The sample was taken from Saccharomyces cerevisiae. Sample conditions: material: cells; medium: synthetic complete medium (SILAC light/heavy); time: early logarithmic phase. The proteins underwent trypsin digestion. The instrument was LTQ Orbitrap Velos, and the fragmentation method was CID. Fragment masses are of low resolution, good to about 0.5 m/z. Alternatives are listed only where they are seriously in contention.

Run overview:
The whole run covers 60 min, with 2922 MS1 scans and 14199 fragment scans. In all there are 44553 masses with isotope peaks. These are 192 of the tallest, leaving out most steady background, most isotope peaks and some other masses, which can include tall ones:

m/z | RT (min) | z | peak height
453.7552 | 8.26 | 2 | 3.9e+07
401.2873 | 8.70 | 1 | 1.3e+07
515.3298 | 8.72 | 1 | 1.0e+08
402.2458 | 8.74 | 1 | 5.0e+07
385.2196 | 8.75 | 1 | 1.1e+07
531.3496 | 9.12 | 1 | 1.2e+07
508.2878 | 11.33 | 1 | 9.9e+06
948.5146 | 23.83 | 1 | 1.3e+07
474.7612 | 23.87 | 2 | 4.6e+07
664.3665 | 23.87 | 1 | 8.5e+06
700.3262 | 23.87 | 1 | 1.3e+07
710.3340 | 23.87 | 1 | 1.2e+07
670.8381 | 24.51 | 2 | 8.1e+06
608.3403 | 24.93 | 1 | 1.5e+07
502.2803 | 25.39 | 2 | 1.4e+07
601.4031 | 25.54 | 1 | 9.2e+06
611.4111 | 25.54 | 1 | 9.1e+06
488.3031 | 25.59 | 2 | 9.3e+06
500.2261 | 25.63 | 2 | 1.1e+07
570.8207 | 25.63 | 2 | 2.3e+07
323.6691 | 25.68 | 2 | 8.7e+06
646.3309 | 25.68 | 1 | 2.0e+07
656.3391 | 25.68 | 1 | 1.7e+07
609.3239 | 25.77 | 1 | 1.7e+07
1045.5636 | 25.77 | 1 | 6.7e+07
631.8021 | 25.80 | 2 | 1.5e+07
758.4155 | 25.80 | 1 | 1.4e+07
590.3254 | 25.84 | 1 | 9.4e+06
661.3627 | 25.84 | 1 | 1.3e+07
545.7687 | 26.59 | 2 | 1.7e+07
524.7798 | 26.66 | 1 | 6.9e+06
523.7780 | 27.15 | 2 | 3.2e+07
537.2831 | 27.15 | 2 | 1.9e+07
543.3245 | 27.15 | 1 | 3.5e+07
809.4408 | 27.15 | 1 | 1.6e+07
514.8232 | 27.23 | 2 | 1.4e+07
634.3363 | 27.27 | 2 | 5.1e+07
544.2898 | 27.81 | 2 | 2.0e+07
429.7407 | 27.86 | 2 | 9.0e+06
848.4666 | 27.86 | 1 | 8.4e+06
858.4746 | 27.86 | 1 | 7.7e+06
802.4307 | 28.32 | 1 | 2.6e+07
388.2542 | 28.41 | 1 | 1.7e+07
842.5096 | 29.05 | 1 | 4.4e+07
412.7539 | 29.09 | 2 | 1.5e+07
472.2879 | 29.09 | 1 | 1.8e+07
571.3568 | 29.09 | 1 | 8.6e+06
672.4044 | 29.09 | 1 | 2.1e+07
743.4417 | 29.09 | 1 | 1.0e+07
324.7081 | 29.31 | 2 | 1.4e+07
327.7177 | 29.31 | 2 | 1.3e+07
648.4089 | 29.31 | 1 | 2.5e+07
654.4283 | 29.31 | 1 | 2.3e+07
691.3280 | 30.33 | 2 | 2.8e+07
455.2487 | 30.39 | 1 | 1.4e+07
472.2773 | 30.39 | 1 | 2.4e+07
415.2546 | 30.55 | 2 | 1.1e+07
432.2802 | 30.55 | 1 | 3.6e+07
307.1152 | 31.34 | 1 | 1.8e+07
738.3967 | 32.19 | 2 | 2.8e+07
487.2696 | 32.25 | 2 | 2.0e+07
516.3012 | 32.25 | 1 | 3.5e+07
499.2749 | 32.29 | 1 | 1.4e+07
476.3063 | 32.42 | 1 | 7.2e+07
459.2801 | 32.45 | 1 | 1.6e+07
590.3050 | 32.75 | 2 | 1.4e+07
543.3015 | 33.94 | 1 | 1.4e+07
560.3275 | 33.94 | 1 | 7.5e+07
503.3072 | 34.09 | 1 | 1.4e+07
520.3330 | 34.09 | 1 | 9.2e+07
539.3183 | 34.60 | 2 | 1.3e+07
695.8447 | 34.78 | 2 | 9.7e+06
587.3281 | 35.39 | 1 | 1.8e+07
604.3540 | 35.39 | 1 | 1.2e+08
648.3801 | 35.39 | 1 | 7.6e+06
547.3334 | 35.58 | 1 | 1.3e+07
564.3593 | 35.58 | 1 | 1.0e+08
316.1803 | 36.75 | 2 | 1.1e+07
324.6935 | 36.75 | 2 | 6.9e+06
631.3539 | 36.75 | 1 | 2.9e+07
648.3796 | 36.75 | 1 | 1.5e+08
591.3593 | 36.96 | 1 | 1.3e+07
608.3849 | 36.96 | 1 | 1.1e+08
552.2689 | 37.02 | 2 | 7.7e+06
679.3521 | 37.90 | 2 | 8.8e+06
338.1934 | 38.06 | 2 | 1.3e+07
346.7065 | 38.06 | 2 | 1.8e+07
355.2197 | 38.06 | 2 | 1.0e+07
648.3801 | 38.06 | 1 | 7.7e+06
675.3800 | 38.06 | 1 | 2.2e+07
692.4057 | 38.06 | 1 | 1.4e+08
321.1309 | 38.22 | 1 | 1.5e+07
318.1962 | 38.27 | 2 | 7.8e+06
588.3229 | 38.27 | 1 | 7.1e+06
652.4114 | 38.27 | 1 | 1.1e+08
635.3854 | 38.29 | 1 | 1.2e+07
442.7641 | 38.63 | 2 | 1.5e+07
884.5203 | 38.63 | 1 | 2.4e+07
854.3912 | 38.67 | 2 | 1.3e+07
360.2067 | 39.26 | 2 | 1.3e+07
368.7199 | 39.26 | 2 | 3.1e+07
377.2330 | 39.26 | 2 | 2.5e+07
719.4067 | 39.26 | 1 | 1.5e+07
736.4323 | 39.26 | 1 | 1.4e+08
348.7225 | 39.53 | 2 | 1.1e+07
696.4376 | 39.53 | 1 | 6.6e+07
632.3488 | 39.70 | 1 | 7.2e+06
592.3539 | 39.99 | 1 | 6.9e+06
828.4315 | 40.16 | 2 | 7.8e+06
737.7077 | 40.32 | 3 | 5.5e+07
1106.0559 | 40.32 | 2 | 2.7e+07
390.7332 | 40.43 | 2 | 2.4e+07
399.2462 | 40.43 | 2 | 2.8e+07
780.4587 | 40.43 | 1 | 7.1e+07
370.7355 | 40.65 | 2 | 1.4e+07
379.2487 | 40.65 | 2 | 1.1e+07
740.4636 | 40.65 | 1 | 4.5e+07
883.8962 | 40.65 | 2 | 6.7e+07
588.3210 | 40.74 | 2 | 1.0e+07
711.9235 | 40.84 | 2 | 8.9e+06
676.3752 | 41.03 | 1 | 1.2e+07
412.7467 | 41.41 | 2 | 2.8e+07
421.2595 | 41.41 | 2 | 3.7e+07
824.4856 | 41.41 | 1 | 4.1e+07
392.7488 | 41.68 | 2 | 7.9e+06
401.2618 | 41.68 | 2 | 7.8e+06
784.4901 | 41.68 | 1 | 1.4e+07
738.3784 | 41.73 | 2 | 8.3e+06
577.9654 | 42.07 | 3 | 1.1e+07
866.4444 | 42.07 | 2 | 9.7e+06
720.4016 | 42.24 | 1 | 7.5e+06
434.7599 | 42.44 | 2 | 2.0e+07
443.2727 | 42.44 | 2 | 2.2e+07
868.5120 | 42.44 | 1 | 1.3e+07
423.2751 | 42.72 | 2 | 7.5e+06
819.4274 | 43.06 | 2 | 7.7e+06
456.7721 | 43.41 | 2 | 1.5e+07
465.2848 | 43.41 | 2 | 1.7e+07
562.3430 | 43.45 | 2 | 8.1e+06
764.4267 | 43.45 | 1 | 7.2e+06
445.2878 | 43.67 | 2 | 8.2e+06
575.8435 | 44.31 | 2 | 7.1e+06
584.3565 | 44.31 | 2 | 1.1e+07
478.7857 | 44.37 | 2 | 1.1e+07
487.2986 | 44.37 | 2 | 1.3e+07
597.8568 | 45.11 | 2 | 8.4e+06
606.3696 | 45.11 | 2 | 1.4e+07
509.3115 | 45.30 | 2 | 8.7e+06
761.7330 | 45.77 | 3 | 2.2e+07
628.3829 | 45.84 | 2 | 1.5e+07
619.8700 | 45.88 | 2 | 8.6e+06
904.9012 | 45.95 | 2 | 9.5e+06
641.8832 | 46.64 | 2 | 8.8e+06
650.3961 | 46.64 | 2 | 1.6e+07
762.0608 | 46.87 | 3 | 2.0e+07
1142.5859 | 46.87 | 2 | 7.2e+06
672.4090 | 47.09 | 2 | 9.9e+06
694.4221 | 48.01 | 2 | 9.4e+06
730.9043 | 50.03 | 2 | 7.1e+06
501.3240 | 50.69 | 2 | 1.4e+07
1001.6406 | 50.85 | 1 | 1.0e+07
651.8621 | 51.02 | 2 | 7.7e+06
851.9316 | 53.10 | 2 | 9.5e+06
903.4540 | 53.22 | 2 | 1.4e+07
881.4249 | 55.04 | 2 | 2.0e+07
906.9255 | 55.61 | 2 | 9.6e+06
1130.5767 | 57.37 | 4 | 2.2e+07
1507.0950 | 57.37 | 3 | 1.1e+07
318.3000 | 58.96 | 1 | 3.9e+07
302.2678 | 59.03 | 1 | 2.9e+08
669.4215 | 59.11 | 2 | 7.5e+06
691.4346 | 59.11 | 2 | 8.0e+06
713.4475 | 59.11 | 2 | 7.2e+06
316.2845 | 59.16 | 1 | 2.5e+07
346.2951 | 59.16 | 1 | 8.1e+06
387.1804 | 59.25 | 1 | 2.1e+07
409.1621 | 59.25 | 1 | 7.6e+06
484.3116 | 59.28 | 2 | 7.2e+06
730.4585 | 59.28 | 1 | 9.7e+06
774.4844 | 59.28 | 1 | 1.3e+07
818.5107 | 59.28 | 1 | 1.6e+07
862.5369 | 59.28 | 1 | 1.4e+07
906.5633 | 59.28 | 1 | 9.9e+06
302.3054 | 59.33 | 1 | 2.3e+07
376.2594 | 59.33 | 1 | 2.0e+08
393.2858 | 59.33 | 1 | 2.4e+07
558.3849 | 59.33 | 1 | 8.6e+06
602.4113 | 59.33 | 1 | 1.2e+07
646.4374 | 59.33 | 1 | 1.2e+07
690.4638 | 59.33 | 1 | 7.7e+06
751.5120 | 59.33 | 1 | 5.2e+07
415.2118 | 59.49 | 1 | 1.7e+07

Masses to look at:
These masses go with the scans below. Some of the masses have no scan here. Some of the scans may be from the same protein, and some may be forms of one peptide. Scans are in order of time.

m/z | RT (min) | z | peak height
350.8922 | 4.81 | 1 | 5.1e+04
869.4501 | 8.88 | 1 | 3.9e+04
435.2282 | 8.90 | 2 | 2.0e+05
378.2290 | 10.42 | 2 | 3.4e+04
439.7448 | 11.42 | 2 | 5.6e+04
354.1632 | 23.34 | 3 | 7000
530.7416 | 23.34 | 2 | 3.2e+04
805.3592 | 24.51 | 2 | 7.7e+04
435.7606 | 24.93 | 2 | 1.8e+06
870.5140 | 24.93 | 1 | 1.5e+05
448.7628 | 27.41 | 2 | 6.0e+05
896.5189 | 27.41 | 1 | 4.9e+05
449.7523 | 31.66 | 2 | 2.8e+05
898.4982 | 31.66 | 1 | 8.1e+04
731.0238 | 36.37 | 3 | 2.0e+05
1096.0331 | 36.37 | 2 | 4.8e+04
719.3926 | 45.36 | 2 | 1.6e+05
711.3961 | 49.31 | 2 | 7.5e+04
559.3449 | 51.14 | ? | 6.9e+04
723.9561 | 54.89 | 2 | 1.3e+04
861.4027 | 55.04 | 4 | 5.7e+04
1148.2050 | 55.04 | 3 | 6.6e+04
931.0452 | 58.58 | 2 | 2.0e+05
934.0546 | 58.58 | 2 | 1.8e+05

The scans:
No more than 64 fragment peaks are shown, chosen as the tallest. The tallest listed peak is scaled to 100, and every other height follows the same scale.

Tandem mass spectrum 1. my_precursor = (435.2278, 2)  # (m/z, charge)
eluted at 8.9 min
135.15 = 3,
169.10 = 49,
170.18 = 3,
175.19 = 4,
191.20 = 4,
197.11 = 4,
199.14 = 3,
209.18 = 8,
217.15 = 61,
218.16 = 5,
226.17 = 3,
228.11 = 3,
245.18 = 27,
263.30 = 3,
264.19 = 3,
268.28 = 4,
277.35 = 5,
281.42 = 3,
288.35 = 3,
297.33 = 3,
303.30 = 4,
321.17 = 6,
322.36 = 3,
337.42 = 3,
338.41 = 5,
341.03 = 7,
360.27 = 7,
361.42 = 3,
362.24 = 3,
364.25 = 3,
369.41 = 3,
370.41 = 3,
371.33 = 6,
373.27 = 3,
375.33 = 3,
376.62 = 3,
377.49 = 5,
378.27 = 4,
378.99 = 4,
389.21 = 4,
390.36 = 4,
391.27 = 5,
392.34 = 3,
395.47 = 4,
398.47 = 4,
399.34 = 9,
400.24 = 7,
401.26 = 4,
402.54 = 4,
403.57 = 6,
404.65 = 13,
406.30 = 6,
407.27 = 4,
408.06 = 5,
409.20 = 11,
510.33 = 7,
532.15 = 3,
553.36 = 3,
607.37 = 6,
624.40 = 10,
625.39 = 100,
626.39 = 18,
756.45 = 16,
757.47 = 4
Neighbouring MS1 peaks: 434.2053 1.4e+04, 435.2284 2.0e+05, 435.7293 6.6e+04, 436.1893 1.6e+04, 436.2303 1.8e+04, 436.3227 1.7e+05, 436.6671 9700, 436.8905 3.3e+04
Matched peaks: 338.41 (y(3) +GQK[+6.0201]) | 409.20 (y(4) +A) | 510.33 (y(5) +T) | 625.39 (y(6) +D) | 756.45 (y(7) +M) | 245.18 (b(2) +IM) | 360.27 (b(3) +D) | 135.15 (y(1)-H2O) | 264.19 (y(2)-NH3) | 607.37 (y(6)-H2O) | 217.15 (a(2)) | 626.39 (y(6) isotope) | 757.47 (y(7) isotope)
Interpretation: IMDTAGQK[+6.0201]
Confidence: 99%
From: 6-phosphogluconate dehydrogenase, decarboxylating 1 (GND1, P38720) (or a close relative)

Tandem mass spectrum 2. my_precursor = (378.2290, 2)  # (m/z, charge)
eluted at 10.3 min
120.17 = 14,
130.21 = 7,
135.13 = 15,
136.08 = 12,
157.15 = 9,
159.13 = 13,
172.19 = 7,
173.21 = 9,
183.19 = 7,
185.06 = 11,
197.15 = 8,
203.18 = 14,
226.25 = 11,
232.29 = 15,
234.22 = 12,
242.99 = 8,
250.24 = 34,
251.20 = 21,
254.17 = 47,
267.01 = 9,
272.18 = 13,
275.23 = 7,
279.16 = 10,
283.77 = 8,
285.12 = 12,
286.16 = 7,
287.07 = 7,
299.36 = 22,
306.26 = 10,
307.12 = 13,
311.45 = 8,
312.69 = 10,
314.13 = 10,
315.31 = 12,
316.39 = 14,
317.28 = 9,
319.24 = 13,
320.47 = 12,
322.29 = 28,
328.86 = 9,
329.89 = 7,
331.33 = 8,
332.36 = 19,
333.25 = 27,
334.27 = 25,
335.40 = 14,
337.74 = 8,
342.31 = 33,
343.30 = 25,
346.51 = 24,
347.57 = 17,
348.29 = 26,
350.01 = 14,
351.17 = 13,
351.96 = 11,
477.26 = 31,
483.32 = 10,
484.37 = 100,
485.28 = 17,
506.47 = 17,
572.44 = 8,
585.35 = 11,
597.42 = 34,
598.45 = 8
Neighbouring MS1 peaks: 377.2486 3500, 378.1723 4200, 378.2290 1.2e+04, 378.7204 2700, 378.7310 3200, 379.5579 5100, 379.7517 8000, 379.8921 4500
Matched peaks: 250.24 (y(2) +PK[+6.0201]) | 484.37 (y(4) +PH) | 242.99 (y(4) 2+) | 597.42 (y(5) +L) | 159.13 (b(2) +AS) | 272.18 (b(3) +L) | 506.47 (b(5) +PH) | 135.13 (y(1)-H2O) | 254.17 (b(3)-H2O) | 585.35 (b(6)-H2O) | 485.28 (y(4) isotope) | 598.45 (y(5) isotope)
Interpretation: ASLPHPK[+6.0201]
Confidence: 90%
From: Large ribosomal subunit protein eL32 (RPL32, P38061)

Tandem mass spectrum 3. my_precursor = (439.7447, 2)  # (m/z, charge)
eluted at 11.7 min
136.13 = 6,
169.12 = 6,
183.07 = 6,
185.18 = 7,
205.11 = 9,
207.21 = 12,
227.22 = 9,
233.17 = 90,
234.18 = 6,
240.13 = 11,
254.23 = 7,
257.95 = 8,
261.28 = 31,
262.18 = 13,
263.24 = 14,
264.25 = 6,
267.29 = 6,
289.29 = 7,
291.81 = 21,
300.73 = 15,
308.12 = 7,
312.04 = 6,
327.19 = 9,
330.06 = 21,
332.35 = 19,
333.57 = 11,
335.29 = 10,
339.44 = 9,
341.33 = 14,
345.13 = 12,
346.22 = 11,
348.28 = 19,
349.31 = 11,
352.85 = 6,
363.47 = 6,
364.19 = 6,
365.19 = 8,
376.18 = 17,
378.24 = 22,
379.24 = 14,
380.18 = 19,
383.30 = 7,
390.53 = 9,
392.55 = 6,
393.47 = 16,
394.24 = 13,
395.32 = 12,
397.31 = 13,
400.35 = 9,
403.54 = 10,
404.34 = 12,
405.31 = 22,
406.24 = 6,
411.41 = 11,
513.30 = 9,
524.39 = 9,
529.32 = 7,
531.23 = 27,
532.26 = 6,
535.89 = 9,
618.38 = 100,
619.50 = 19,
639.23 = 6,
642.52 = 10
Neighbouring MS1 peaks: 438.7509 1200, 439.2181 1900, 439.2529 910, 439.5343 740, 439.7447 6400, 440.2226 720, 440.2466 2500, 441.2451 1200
Matched peaks: 531.23 (y(5)) | 618.38 (y(6) +S) | 261.28 (b(2) +FL) | 348.28 (b(3) +S) | 136.13 (y(1)-NH3) | 233.17 (a(2)) | 619.50 (y(6) isotope)
Interpretation: FLSPSGHK[+6.0201]
Confidence: 95%
From: Large ribosomal subunit protein eL32 (RPL32, P38061)

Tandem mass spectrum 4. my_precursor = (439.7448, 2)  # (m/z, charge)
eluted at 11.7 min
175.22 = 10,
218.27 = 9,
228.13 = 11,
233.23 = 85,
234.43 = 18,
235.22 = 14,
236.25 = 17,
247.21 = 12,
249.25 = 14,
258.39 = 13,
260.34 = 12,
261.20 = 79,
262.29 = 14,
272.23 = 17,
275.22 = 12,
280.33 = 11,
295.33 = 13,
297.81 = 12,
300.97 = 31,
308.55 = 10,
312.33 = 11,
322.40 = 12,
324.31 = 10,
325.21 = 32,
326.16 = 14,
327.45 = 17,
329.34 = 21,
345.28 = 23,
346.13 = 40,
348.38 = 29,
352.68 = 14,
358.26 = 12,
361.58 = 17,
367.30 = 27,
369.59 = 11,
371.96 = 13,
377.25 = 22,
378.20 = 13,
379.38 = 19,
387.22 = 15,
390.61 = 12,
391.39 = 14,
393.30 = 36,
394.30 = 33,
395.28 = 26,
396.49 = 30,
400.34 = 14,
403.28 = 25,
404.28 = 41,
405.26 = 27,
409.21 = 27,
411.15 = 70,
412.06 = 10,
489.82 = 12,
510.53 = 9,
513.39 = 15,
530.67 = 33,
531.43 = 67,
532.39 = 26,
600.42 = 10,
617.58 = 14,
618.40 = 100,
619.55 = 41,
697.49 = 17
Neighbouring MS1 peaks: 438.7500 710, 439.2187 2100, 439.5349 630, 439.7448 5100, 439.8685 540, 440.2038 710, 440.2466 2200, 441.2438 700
Matched peaks: 531.43 (y(5)) | 618.40 (y(6) +S) | 261.20 (b(2) +FL) | 348.38 (b(3) +S) | 272.23 (y(2)-H2O) | 329.34 (y(3)-H2O) | 513.39 (y(5)-H2O) | 600.42 (y(6)-H2O) | 233.23 (a(2)) | 619.55 (y(6) isotope)
Interpretation: FLSPSGHK[+6.0201]
Confidence: 25%
From: Large ribosomal subunit protein eL32 (RPL32, P38061), if the peptide is right

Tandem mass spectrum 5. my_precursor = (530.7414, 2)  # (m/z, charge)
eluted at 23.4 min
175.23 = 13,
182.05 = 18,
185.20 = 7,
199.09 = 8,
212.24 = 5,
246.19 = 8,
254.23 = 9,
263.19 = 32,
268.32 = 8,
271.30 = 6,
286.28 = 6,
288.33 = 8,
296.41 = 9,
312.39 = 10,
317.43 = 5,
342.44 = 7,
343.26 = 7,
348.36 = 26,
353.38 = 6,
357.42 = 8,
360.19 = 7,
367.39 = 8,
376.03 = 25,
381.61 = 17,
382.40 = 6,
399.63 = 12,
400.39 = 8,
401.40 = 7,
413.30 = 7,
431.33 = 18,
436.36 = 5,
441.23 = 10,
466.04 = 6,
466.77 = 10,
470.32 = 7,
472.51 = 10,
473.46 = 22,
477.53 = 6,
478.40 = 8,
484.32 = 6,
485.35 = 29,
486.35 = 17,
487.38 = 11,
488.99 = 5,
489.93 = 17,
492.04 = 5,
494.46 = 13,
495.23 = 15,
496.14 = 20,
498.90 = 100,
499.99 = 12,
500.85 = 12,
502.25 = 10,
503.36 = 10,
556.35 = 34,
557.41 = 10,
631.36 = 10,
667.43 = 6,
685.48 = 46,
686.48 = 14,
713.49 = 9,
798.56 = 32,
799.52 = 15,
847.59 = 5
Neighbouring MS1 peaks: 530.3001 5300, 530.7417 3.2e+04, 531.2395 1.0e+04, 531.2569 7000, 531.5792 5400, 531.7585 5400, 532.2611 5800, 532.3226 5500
Matched peaks: 185.20 (y(1) +R[+10.0083]) | 485.35 (y(3) +HY) | 556.35 (y(4) +A) | 685.48 (y(5) +E) | 798.56 (y(6) +I) | 473.46 (y(7) 2+ +M[+15.9949]) | 263.19 (b(2) +DM[+15.9949]) | 713.49 (b(6)) | 357.42 (b(6) 2+) | 667.43 (y(5)-H2O) | 246.19 (b(2)-NH3) | 348.36 (y(2) or a(3)) | 557.41 (y(4) isotope) | 686.48 (y(5) isotope) | 799.52 (y(6) isotope)
Interpretation: DM[+15.9949]IEAHYR[+10.0083]
Confidence: 99%
From: Glutamine synthetase (GLN1, P32288)

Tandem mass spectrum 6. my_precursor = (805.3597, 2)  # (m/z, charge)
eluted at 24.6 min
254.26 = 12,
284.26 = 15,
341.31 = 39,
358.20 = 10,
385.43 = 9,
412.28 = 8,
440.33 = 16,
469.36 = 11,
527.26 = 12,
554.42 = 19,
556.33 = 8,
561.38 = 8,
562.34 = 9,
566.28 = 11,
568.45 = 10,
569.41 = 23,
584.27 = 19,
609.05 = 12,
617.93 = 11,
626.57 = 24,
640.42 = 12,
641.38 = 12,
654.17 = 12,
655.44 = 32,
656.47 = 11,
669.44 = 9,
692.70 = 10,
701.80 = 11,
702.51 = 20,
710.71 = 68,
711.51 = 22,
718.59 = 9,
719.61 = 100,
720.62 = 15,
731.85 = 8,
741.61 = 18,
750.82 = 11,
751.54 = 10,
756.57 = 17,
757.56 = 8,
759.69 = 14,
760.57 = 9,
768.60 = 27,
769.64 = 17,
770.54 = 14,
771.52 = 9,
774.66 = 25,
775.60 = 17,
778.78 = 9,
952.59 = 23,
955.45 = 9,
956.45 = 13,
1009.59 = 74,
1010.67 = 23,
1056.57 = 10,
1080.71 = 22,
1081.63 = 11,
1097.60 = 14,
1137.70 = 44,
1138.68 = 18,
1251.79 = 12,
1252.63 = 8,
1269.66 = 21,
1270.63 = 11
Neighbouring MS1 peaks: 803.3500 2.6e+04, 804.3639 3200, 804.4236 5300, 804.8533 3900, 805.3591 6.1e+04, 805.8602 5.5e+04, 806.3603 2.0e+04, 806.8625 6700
Matched peaks: 254.26 (y(2) +TK[+6.0201]) | 341.31 (y(3) +S) | 440.33 (y(4) +V) | 554.42 (y(5) +N) | 655.44 (y(6) +T) | 952.59 (y(8) +C[+57.0215]H) | 1009.59 (y(9) +G) | 1080.71 (y(10) +A) | 1137.70 (y(11) +G) | 569.41 (y(11) 2+) | 1251.79 (y(12) +N) | 719.61 (y(13) 2+ +W) | 955.45 (b(9)) | 1056.57 (b(10) +T) | 1269.66 (b(12) +NV) | 710.71 (y(13)-H2O 2+) | 584.27 (b(6)-NH3) | 640.42 (b(7)-H2O) | 656.47 (y(6) isotope) | 1010.67 (y(9) isotope) | 1081.63 (y(10) isotope) | 1138.68 (y(11) isotope) | 1252.63 (y(12) isotope) | 1270.63 (b(12) isotope)
Interpretation: GDWNGAGC[+57.0215]HTNVSTK[+6.0201]
Confidence: 99%
From: Glutamine synthetase (GLN1, P32288)

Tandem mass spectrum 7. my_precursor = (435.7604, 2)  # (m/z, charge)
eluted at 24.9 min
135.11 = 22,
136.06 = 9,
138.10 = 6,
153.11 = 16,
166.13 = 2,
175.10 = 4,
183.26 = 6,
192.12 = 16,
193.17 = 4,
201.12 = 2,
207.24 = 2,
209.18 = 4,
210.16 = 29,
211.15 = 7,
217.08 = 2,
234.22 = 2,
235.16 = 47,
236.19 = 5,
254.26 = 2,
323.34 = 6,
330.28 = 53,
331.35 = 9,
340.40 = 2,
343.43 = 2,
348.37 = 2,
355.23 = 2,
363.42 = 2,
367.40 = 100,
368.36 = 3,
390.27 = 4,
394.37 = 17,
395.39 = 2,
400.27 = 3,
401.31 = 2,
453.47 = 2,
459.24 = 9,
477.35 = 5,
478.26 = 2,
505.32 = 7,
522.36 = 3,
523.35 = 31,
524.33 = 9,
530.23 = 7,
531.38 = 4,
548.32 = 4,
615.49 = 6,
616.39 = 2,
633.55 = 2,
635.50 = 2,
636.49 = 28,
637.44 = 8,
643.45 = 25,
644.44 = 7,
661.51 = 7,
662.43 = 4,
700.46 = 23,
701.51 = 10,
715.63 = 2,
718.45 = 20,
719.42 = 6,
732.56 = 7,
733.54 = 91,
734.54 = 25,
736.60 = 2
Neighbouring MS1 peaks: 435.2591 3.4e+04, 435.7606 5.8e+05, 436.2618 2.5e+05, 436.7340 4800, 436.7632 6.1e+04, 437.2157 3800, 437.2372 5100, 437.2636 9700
Matched peaks: 153.11 (y(1) +K[+6.0201]) | 210.16 (y(2) +G) | 323.34 (y(3) +L) | 394.37 (y(4) +A) | 523.35 (y(5) +E) | 636.49 (y(6) +L) | 733.54 (y(7) +P) | 367.40 (y(7) 2+) | 235.16 (b(2) +HP) | 348.37 (b(3) +L) | 477.35 (b(4) +E) | 548.32 (b(5) +A) | 661.51 (b(6) +L) | 718.45 (b(7) +G) | 135.11 (y(1)-H2O) | 192.12 (y(2)-H2O) | 505.32 (y(5)-H2O) | 217.08 (b(2)-H2O) | 330.28 (b(3)-H2O) | 459.24 (b(4)-H2O) | 530.23 (b(5)-H2O) | 643.45 (b(6)-H2O) | 700.46 (b(7)-H2O) | 207.24 (a(2)) | 395.39 (y(4) isotope) | 478.26 (b(4) isotope) | 524.33 (y(5) isotope) | 531.38 (b(5)-H2O isotope) | 637.44 (y(6) isotope) | 644.44 (b(6)-H2O isotope) | 662.43 (b(6) isotope) | 701.51 (b(7)-H2O isotope) | 719.42 (b(7) isotope) | 734.54 (y(7) isotope)
Interpretation: HPLEALGK[+6.0201]
Confidence: 99%
From: Elongation factor 1-gamma 2 (TEF4, P36008)

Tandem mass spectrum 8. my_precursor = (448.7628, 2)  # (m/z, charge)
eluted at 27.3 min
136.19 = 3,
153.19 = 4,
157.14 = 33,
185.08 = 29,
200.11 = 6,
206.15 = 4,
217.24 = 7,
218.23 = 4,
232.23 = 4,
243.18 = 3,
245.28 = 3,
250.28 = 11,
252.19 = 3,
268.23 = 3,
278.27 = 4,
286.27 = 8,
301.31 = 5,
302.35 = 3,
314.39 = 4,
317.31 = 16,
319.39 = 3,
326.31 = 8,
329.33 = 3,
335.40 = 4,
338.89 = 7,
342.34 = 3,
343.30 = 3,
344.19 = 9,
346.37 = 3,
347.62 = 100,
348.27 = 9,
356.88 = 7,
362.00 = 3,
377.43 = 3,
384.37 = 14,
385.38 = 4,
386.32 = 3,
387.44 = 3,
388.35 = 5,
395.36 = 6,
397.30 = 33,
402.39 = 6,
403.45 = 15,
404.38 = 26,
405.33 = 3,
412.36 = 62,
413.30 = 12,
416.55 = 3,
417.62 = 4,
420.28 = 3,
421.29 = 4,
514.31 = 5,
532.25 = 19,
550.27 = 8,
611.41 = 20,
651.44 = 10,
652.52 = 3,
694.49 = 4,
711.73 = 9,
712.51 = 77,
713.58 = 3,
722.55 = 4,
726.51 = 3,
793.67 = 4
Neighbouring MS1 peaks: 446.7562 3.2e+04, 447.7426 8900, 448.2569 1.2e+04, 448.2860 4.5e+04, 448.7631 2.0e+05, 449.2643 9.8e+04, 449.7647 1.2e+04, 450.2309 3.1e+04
Matched peaks: 153.19 (y(1) +K[+6.0201]) | 250.28 (y(2) +P) | 611.41 (y(5) +YTP) | 712.51 (y(6) +T) | 185.08 (b(2) +AL) | 286.27 (b(3) +T) | 550.27 (b(5) +YT) | 232.23 (y(2)-H2O) | 329.33 (y(3)-H2O) | 694.49 (y(6)-H2O) | 404.38 (y(7)-H2O 2+) | 268.23 (b(3)-H2O) | 726.51 (b(7)-H2O) | 157.14 (a(2)) | 421.29 (a(4)) | 713.58 (y(6) isotope)
Interpretation: ALTYTPPK[+6.0201]
Confidence: 99%
From: Elongation factor 1-gamma 2 (TEF4, P36008)

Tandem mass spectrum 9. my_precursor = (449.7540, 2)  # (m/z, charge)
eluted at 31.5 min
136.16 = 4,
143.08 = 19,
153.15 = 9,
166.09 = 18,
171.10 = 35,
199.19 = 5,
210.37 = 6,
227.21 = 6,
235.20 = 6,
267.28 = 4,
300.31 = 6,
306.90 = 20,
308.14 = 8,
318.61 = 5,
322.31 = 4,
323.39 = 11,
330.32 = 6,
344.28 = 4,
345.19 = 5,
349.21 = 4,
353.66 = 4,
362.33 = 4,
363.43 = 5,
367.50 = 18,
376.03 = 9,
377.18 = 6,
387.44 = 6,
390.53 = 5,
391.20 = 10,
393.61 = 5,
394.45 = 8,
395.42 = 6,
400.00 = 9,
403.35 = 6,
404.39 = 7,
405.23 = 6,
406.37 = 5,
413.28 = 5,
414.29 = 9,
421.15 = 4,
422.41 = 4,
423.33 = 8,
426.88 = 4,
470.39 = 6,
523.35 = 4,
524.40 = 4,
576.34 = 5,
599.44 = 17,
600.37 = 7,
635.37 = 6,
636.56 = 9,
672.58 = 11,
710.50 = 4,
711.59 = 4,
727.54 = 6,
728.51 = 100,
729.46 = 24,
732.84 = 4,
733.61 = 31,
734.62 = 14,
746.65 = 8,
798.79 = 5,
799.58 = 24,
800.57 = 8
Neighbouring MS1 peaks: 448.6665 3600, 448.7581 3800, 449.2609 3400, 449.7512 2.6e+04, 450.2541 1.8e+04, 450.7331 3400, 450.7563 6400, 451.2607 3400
Matched peaks: 323.39 (y(3) +GIK[+6.0201]) | 470.39 (y(4) +F) | 599.44 (y(5) +E) | 728.51 (y(6) +E) | 799.58 (y(7) +A) | 171.10 (b(2) +VA) | 300.31 (b(3) +E) | 576.34 (b(5) +EF) | 136.16 (y(1)-NH3) | 710.50 (y(6)-H2O) | 143.08 (a(2)) | 153.15 (y(1) or b(2)-H2O) | 600.37 (y(5) isotope) | 729.46 (y(6) isotope) | 800.57 (y(7) isotope)
Interpretation: VAEEFGIK[+6.0201]
Confidence: 99%
From: Glutamine synthetase (GLN1, P32288)

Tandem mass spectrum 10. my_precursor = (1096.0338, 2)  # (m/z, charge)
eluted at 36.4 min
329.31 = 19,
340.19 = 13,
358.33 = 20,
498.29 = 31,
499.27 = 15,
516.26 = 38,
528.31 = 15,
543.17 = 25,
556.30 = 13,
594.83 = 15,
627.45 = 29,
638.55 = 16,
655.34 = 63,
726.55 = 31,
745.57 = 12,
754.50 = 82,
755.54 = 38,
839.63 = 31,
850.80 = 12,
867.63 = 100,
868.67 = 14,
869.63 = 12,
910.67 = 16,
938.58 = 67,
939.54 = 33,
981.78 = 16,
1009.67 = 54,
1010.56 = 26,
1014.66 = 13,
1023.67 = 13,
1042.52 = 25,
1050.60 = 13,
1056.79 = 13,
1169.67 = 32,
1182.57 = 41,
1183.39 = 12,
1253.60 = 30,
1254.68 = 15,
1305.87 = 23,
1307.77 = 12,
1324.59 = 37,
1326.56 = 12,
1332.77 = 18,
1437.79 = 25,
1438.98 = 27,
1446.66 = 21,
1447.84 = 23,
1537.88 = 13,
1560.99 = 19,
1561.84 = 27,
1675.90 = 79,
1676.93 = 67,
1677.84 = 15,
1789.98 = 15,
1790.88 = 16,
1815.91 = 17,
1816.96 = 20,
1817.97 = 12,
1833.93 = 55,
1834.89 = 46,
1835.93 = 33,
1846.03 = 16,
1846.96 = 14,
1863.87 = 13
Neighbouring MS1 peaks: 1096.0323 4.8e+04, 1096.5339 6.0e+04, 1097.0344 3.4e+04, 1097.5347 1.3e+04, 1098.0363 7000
Matched peaks: 358.33 (y(3) +PNK) | 516.26 (y(5) +GT) | 745.57 (y(7) +ND) | 1182.57 (y(10) +C[+57.0215]YN) | 1253.60 (y(11) +A) | 1324.59 (y(12) +A) | 1437.79 (y(13) +L) | 329.31 (b(3) +RGD) | 556.30 (b(5) +NI) | 655.34 (b(6) +V) | 754.50 (b(7) +V) | 867.63 (b(8) +L) | 938.58 (b(9) +A) | 1009.67 (b(10) +A) | 1169.67 (b(11) +C[+57.0215]) | 1332.77 (b(12) +Y) | 1446.66 (b(13) +N) | 1675.90 (b(15) +ND) | 1833.93 (b(17) +GT) | 340.19 (y(3)-H2O) | 1846.03 (y(17)-NH3) | 1815.91 (b(17)-H2O) | 528.31 (a(5)) | 910.67 (a(9)) | 627.45 (a(6) or y(11) 2+) | 755.54 (b(7) isotope) | 868.67 (b(8) isotope) | 939.54 (b(9) isotope) | 1010.56 (b(10) isotope) | 1183.39 (y(10) isotope) | 1254.68 (y(11) isotope) | 1438.98 (y(13) isotope) | 1447.84 (b(13) isotope) | 1676.93 (b(15) isotope) | 1816.96 (b(17)-H2O isotope) | 1834.89 (b(17) isotope) | 1846.96 (y(17)-NH3 isotope)
Interpretation: RGDNIVVLAAC[+57.0215]YNNDGTPNK
Confidence: 99%
From: Glutamine synthetase (GLN1, P32288)

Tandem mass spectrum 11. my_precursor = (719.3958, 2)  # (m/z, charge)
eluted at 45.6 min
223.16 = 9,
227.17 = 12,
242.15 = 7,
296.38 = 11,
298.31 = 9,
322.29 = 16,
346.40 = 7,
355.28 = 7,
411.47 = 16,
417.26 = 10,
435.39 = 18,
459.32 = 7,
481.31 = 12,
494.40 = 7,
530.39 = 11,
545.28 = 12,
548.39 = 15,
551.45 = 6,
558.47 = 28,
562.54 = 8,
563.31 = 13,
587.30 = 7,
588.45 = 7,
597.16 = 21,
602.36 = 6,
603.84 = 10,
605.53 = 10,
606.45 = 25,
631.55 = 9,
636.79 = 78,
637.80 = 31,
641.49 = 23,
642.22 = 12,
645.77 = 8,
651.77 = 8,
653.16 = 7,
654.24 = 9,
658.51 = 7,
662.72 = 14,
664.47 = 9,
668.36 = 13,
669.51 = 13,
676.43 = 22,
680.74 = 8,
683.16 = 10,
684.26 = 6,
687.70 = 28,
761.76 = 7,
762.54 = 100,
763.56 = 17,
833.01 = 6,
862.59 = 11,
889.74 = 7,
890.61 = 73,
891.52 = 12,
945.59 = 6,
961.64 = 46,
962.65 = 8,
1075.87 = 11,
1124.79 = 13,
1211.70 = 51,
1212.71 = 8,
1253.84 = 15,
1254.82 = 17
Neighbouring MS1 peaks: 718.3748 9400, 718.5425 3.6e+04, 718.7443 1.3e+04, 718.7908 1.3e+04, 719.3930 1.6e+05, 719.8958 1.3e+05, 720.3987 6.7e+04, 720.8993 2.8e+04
Matched peaks: 298.31 (y(2) +IR[+10.0083]) | 411.47 (y(3) +L) | 558.47 (y(4) +M[+15.9949]) | 762.54 (y(6) +GF) | 890.61 (y(7) +Q) | 961.64 (y(8) +A) | 481.31 (y(8) 2+) | 1124.79 (y(9) +Y) | 1211.70 (y(10) +S) | 606.45 (y(10) 2+) | 227.17 (b(2) +II) | 548.39 (b(5) +SYA) | 676.43 (b(6) +Q) | 1253.84 (b(11)) | 296.38 (b(3)-H2O) | 459.32 (b(4)-H2O) | 530.39 (b(5)-H2O) | 658.51 (b(6)-H2O) | 862.59 (b(8)-H2O) | 763.56 (y(6) isotope) | 891.52 (y(7) isotope) | 962.65 (y(8) isotope) | 1212.71 (y(10) isotope)
Interpretation: IISYAQGFM[+15.9949]LIR[+10.0083]
Confidence: 99%
From: 6-phosphogluconate dehydrogenase, decarboxylating 1 (GND1, P38720) (or a close relative)

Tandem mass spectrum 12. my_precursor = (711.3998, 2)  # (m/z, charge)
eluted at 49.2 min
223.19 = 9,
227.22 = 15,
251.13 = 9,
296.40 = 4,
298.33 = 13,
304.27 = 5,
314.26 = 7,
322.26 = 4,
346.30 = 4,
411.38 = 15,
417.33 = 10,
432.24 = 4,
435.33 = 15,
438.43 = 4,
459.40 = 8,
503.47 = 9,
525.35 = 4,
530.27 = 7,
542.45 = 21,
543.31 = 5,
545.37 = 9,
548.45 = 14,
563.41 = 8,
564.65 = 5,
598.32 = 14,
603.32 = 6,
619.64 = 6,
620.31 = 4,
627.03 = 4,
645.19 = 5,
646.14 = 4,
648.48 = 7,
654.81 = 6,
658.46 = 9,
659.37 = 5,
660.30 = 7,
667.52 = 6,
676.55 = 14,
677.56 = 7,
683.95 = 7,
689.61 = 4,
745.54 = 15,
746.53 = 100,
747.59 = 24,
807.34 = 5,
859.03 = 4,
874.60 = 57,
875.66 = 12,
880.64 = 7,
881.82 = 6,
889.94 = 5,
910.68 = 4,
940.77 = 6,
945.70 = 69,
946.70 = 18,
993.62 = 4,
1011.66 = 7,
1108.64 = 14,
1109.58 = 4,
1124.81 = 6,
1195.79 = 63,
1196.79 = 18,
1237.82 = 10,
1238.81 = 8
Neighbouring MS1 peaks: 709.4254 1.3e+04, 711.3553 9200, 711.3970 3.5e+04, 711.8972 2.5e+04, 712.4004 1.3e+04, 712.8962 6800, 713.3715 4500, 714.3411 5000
Against scan 11, the neutral mass is about 15.99 Da lighter. Shared peaks include that scan's b(2), b(5), b(6), y(2) and y(3). Moved by the same mass: that scan's b(11) to 1237.82, y(4) to 542.45, y(6) to 746.53, y(7) to 874.60, y(8) to 945.70.
Matched peaks: 298.33 (y(2) +IR[+10.0083]) | 411.38 (y(3) +L) | 542.45 (y(4) +M) | 689.61 (y(5) +F) | 746.53 (y(6) +G) | 874.60 (y(7) +Q) | 945.70 (y(8) +A) | 1108.64 (y(9) +Y) | 1195.79 (y(10) +S) | 598.32 (y(10) 2+) | 227.22 (b(2) +II) | 314.26 (b(3) +S) | 548.45 (b(5) +YA) | 676.55 (b(6) +Q) | 880.64 (b(8) +GF) | 1011.66 (b(9) +M) | 1124.81 (b(10) +L) | 1237.82 (b(11) +I) | 525.35 (y(4)-NH3) | 296.40 (b(3)-H2O) | 459.40 (b(4)-H2O) | 658.46 (b(6)-H2O) | 993.62 (b(9)-H2O) | 648.48 (a(6)) | 543.31 (y(4) isotope) | 677.56 (b(6) isotope) | 747.59 (y(6) isotope) | 875.66 (y(7) isotope) | 946.70 (y(8) isotope) | 1109.58 (y(9) isotope) | 1196.79 (y(10) isotope) | 1238.81 (b(11) isotope)
Interpretation: IISYAQGFMLIR[+10.0083]
Confidence: 99%
From: 6-phosphogluconate dehydrogenase, decarboxylating 1 (GND1, P38720) (or a close relative)

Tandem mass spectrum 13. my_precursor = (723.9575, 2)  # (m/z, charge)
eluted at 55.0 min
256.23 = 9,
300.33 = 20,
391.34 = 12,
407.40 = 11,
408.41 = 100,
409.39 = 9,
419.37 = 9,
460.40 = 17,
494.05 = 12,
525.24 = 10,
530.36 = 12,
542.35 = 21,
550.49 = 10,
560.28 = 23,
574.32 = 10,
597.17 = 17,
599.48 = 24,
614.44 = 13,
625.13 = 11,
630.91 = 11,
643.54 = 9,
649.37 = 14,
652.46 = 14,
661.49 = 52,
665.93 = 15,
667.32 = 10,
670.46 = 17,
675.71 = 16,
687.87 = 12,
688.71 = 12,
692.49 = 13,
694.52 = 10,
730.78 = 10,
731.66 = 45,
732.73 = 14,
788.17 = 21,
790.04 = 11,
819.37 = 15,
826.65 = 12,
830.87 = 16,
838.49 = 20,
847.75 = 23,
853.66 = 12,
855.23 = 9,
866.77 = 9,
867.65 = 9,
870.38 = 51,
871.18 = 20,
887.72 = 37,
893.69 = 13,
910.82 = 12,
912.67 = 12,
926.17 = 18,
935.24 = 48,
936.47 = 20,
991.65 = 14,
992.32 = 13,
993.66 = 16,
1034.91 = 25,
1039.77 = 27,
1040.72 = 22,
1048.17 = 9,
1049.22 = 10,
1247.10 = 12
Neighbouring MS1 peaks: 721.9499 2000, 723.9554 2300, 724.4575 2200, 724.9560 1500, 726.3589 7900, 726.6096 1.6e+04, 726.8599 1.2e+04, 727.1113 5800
Matched peaks: 408.41 (y(4)) | 731.66 (y(7) +PLI) | 887.72 (y(9) +GV) | 1034.91 (y(10) +F) | 300.33 (b(3) +SVI) | 1039.77 (b(10)) | 391.34 (y(4)-NH3) | 599.48 (b(6)-H2O) | 409.39 (y(4) isotope) | 732.73 (y(7) isotope) | 1040.72 (b(10) isotope)
Interpretation: SVILFGVPLIPGTK[+6.0201]
Confidence: 99%
From: Delta-aminolevulinic acid dehydratase (HEM2, P05373)

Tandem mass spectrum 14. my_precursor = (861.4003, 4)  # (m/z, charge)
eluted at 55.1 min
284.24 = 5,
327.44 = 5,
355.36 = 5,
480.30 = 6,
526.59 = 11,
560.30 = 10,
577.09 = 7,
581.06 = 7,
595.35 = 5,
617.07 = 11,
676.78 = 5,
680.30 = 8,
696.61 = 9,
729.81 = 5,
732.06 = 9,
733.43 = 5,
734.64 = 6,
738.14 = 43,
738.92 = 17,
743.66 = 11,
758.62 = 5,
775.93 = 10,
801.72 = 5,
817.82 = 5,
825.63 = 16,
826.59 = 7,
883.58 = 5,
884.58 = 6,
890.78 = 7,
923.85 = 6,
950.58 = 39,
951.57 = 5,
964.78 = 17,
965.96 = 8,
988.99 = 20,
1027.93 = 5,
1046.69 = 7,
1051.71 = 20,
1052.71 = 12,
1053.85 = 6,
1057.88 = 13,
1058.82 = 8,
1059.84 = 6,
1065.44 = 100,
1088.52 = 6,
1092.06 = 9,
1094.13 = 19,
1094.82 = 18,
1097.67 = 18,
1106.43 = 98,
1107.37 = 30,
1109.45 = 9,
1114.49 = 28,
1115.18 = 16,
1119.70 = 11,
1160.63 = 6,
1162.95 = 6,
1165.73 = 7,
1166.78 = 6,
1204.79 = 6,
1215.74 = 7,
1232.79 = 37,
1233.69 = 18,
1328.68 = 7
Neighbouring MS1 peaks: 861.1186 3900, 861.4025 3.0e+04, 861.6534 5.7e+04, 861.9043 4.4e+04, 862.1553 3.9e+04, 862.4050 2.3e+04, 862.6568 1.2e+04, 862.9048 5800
Matched peaks: 696.61 (y(5)) | 825.63 (y(6) +E) | 1051.71 (y(8) +PE) | 526.59 (y(8) 2+) | 1165.73 (y(9) +N) | 1328.68 (y(10) +Y) | 964.78 (y(14) 2+) | 1057.88 (y(15) 2+ +W) | 1106.43 (y(16) 2+ +P) | 738.14 (y(16) 3+) | 1162.95 (y(17) 2+ +L) | 950.58 (y(22) 3+) | 480.30 (b(4)) | 595.35 (b(5) +D) | 1119.70 (b(10)) | 560.30 (b(10) 2+) | 1232.79 (b(11) +L) | 617.07 (b(11) 2+) | 758.62 (b(13) 2+ +PW) | 1215.74 (b(11)-NH3) | 1204.79 (a(11)) | 826.59 (y(6) isotope) | 1052.71 (y(8) isotope) | 1166.78 (y(9) isotope) | 1233.69 (b(11) isotope)
Interpretation: YSNDDTRPVALPWFWEHYNPEEYSIWK
Confidence: 99%
From: Elongation factor 1-gamma 2 (TEF4, P36008)

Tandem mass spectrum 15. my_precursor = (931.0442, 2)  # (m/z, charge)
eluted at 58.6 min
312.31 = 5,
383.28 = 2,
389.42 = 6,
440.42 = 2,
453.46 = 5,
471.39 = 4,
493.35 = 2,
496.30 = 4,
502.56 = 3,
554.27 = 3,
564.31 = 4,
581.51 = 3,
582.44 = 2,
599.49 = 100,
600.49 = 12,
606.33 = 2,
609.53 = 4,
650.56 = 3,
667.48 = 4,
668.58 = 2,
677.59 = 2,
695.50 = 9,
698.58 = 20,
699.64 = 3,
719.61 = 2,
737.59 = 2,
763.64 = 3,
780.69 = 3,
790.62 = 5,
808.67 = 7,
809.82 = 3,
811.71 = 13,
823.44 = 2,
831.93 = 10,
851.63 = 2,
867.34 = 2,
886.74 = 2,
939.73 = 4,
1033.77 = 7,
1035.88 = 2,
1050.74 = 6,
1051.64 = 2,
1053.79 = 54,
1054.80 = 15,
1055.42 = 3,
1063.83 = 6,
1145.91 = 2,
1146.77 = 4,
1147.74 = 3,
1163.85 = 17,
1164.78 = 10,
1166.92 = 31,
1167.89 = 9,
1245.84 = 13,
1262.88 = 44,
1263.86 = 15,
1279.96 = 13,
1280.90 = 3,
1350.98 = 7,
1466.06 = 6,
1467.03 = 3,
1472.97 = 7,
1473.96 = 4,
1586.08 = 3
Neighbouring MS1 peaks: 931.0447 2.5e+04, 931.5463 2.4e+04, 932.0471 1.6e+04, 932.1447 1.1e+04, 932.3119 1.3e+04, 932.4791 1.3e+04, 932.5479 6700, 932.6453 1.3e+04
Matched peaks: 389.42 (y(3) +LEK) | 502.56 (y(4) +L) | 599.49 (y(5) +P) | 698.58 (y(6) +V) | 811.71 (y(7) +I) | 939.73 (y(8) +Q) | 1053.79 (y(9) +N) | 1166.92 (y(10) +I) | 1279.96 (y(11) +L) | 1350.98 (y(12) +A) | 1466.06 (y(13) +D) | 831.93 (y(15) 2+ +PV) | 867.34 (y(16) 2+ +A) | 695.50 (b(8)) | 808.67 (b(9) +I) | 1050.74 (b(11) +NQ) | 1163.85 (b(12) +I) | 1262.88 (b(13) +V) | 1472.97 (b(15) +PL) | 1586.08 (b(16) +L) | 581.51 (y(5)-H2O) | 1035.88 (y(9)-H2O) | 493.35 (b(6)-H2O) | 677.59 (b(8)-H2O) | 790.62 (b(9)-H2O) | 1033.77 (b(11)-NH3) | 1145.91 (b(12)-H2O) | 1146.77 (b(12)-NH3) | 1245.84 (b(13)-NH3) | 780.69 (a(9)) | 600.49 (y(5) isotope) | 699.64 (y(6) isotope) | 809.82 (b(9) isotope) | 1051.64 (b(11) isotope) | 1054.80 (y(9) isotope) | 1147.74 (b(12)-NH3 isotope) | 1164.78 (b(12) isotope) | 1167.89 (y(10) isotope) | 1263.86 (b(13) isotope) | 1280.90 (y(11) isotope) | 1467.03 (y(13) isotope) | 1473.96 (b(15) isotope)
Interpretation: AGAPVDALINQIVPLLEK
Confidence: 99%
From: 6-phosphogluconate dehydrogenase, decarboxylating 1 (GND1, P38720)

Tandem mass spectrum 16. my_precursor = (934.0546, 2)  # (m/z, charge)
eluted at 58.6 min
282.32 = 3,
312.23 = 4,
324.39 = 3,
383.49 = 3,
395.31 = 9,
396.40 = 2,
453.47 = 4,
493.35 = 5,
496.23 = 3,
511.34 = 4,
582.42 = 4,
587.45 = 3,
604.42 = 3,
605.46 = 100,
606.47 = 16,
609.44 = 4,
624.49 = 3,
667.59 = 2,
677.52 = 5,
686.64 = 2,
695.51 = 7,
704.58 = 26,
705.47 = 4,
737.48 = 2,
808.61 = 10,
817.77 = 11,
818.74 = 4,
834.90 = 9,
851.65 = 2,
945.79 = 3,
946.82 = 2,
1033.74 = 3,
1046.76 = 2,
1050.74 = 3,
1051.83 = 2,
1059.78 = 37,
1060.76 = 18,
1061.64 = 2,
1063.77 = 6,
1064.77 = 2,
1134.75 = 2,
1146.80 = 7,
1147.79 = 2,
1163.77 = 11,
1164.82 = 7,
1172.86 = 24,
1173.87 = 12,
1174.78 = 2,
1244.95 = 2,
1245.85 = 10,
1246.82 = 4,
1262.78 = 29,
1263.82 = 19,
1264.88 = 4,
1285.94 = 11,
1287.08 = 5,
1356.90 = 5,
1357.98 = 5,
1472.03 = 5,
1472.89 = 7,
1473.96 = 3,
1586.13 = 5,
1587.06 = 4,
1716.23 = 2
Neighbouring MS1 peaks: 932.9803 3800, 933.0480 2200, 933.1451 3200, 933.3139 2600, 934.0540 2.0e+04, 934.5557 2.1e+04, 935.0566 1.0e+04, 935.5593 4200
Against scan 15, this peptide measures about 6.02 Da heavier. Recurring here: scan 15's b(8), b(9), b(11), b(12), b(13), b(15) and b(16). Shifted by that mass: scan 15's y(3) to 395.31, y(5) to 605.46, y(6) to 704.58, y(7) to 817.77, y(8) to 945.79.
Matched peaks: 282.32 (y(2) +EK[+6.0201]) | 395.31 (y(3) +L) | 605.46 (y(5) +PL) | 704.58 (y(6) +V) | 817.77 (y(7) +I) | 945.79 (y(8) +Q) | 1059.78 (y(9) +N) | 1172.86 (y(10) +I) | 1285.94 (y(11) +L) | 1356.90 (y(12) +A) | 1472.03 (y(13) +D) | 834.90 (y(15) 2+ +PV) | 511.34 (b(6)) | 582.42 (b(7) +A) | 695.51 (b(8) +L) | 808.61 (b(9) +I) | 1050.74 (b(11) +NQ) | 1163.77 (b(12) +I) | 1262.78 (b(13) +V) | 1472.89 (b(15) +PL) | 1586.13 (b(16) +L) | 587.45 (y(5)-H2O) | 686.64 (y(6)-H2O) | 493.35 (b(6)-H2O) | 677.52 (b(8)-H2O) | 1033.74 (b(11)-NH3) | 1146.80 (b(12)-NH3) | 1244.95 (b(13)-H2O) | 1245.85 (b(13)-NH3) | 606.47 (y(5) isotope) | 705.47 (y(6) isotope) | 818.74 (y(7) isotope) | 1051.83 (b(11) isotope) | 1060.76 (y(9) isotope) | 1147.79 (b(12)-NH3 isotope) | 1164.82 (b(12) isotope) | 1173.87 (y(10) isotope) | 1246.82 (b(13)-NH3 isotope) | 1263.82 (b(13) isotope) | 1287.08 (y(11) isotope) | 1357.98 (y(12) isotope) | 1473.96 (b(15) isotope) | 1587.06 (b(16) isotope)
Interpretation: AGAPVDALINQIVPLLEK[+6.0201]
Confidence: 99%
From: 6-phosphogluconate dehydrogenase, decarboxylating 1 (GND1, P38720)

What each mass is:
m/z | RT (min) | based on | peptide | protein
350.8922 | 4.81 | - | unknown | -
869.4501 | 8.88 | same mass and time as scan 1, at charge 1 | IMDTAGQK[+6.0201] | GND1 (or a close relative)
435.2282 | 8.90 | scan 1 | IMDTAGQK[+6.0201] | GND1 (or a close relative)
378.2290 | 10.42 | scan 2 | ASLPHPK[+6.0201] | RPL32
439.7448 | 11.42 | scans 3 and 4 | FLSPSGHK[+6.0201] | RPL32
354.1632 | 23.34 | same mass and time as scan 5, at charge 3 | DM[+15.9949]IEAHYR[+10.0083] | GLN1
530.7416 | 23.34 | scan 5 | DM[+15.9949]IEAHYR[+10.0083] | GLN1
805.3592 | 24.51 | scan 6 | GDWNGAGC[+57.0215]HTNVSTK[+6.0201] | GLN1
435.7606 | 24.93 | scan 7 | HPLEALGK[+6.0201] | TEF4
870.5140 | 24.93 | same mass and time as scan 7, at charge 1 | HPLEALGK[+6.0201] | TEF4
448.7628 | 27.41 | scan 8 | ALTYTPPK[+6.0201] | TEF4
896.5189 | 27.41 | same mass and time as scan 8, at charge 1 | ALTYTPPK[+6.0201] | TEF4
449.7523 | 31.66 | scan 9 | VAEEFGIK[+6.0201] | GLN1
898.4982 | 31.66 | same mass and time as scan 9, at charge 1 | VAEEFGIK[+6.0201] | GLN1
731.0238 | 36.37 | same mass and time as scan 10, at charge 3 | RGDNIVVLAAC[+57.0215]YNNDGTPNK | GLN1
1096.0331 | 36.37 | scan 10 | RGDNIVVLAAC[+57.0215]YNNDGTPNK | GLN1
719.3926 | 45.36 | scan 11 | IISYAQGFM[+15.9949]LIR[+10.0083] | GND1 (or a close relative)
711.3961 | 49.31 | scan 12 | IISYAQGFMLIR[+10.0083] | GND1 (or a close relative)
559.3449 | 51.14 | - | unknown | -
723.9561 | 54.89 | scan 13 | SVILFGVPLIPGTK[+6.0201] | HEM2
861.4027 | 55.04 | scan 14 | YSNDDTRPVALPWFWEHYNPEEYSIWK | TEF4
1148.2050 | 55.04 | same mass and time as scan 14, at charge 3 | YSNDDTRPVALPWFWEHYNPEEYSIWK | TEF4
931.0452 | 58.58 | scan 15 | AGAPVDALINQIVPLLEK | GND1
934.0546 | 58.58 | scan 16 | AGAPVDALINQIVPLLEK[+6.0201] | GND1

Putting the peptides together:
- Scans 1, 11, 12, 15 and 16: 3 peptides of 6-phosphogluconate dehydrogenase, decarboxylating 1 (GND1, P38720). These scans cover residues 76-93, 252-259 and 331-342 of its 489 residues. 2 of the peptides could also come from a close relative.
- Scans 2 and 3: 2 peptides of Large ribosomal subunit protein eL32 (RPL32, P38061). These scans cover residues 2-8 and 65-72 of its 130 residues. Scan 4 may belong here too.
- Scans 5, 6, 9 and 10: 4 peptides of Glutamine synthetase (GLN1, P32288). These scans cover residues 88-107, 171-178, 225-232 and 242-256 of its 370 residues.
- Scans 7, 8 and 14: 3 peptides of Elongation factor 1-gamma 2 (TEF4, P36008). These scans cover residues 211-218, 253-260 and 272-298 of its 412 residues.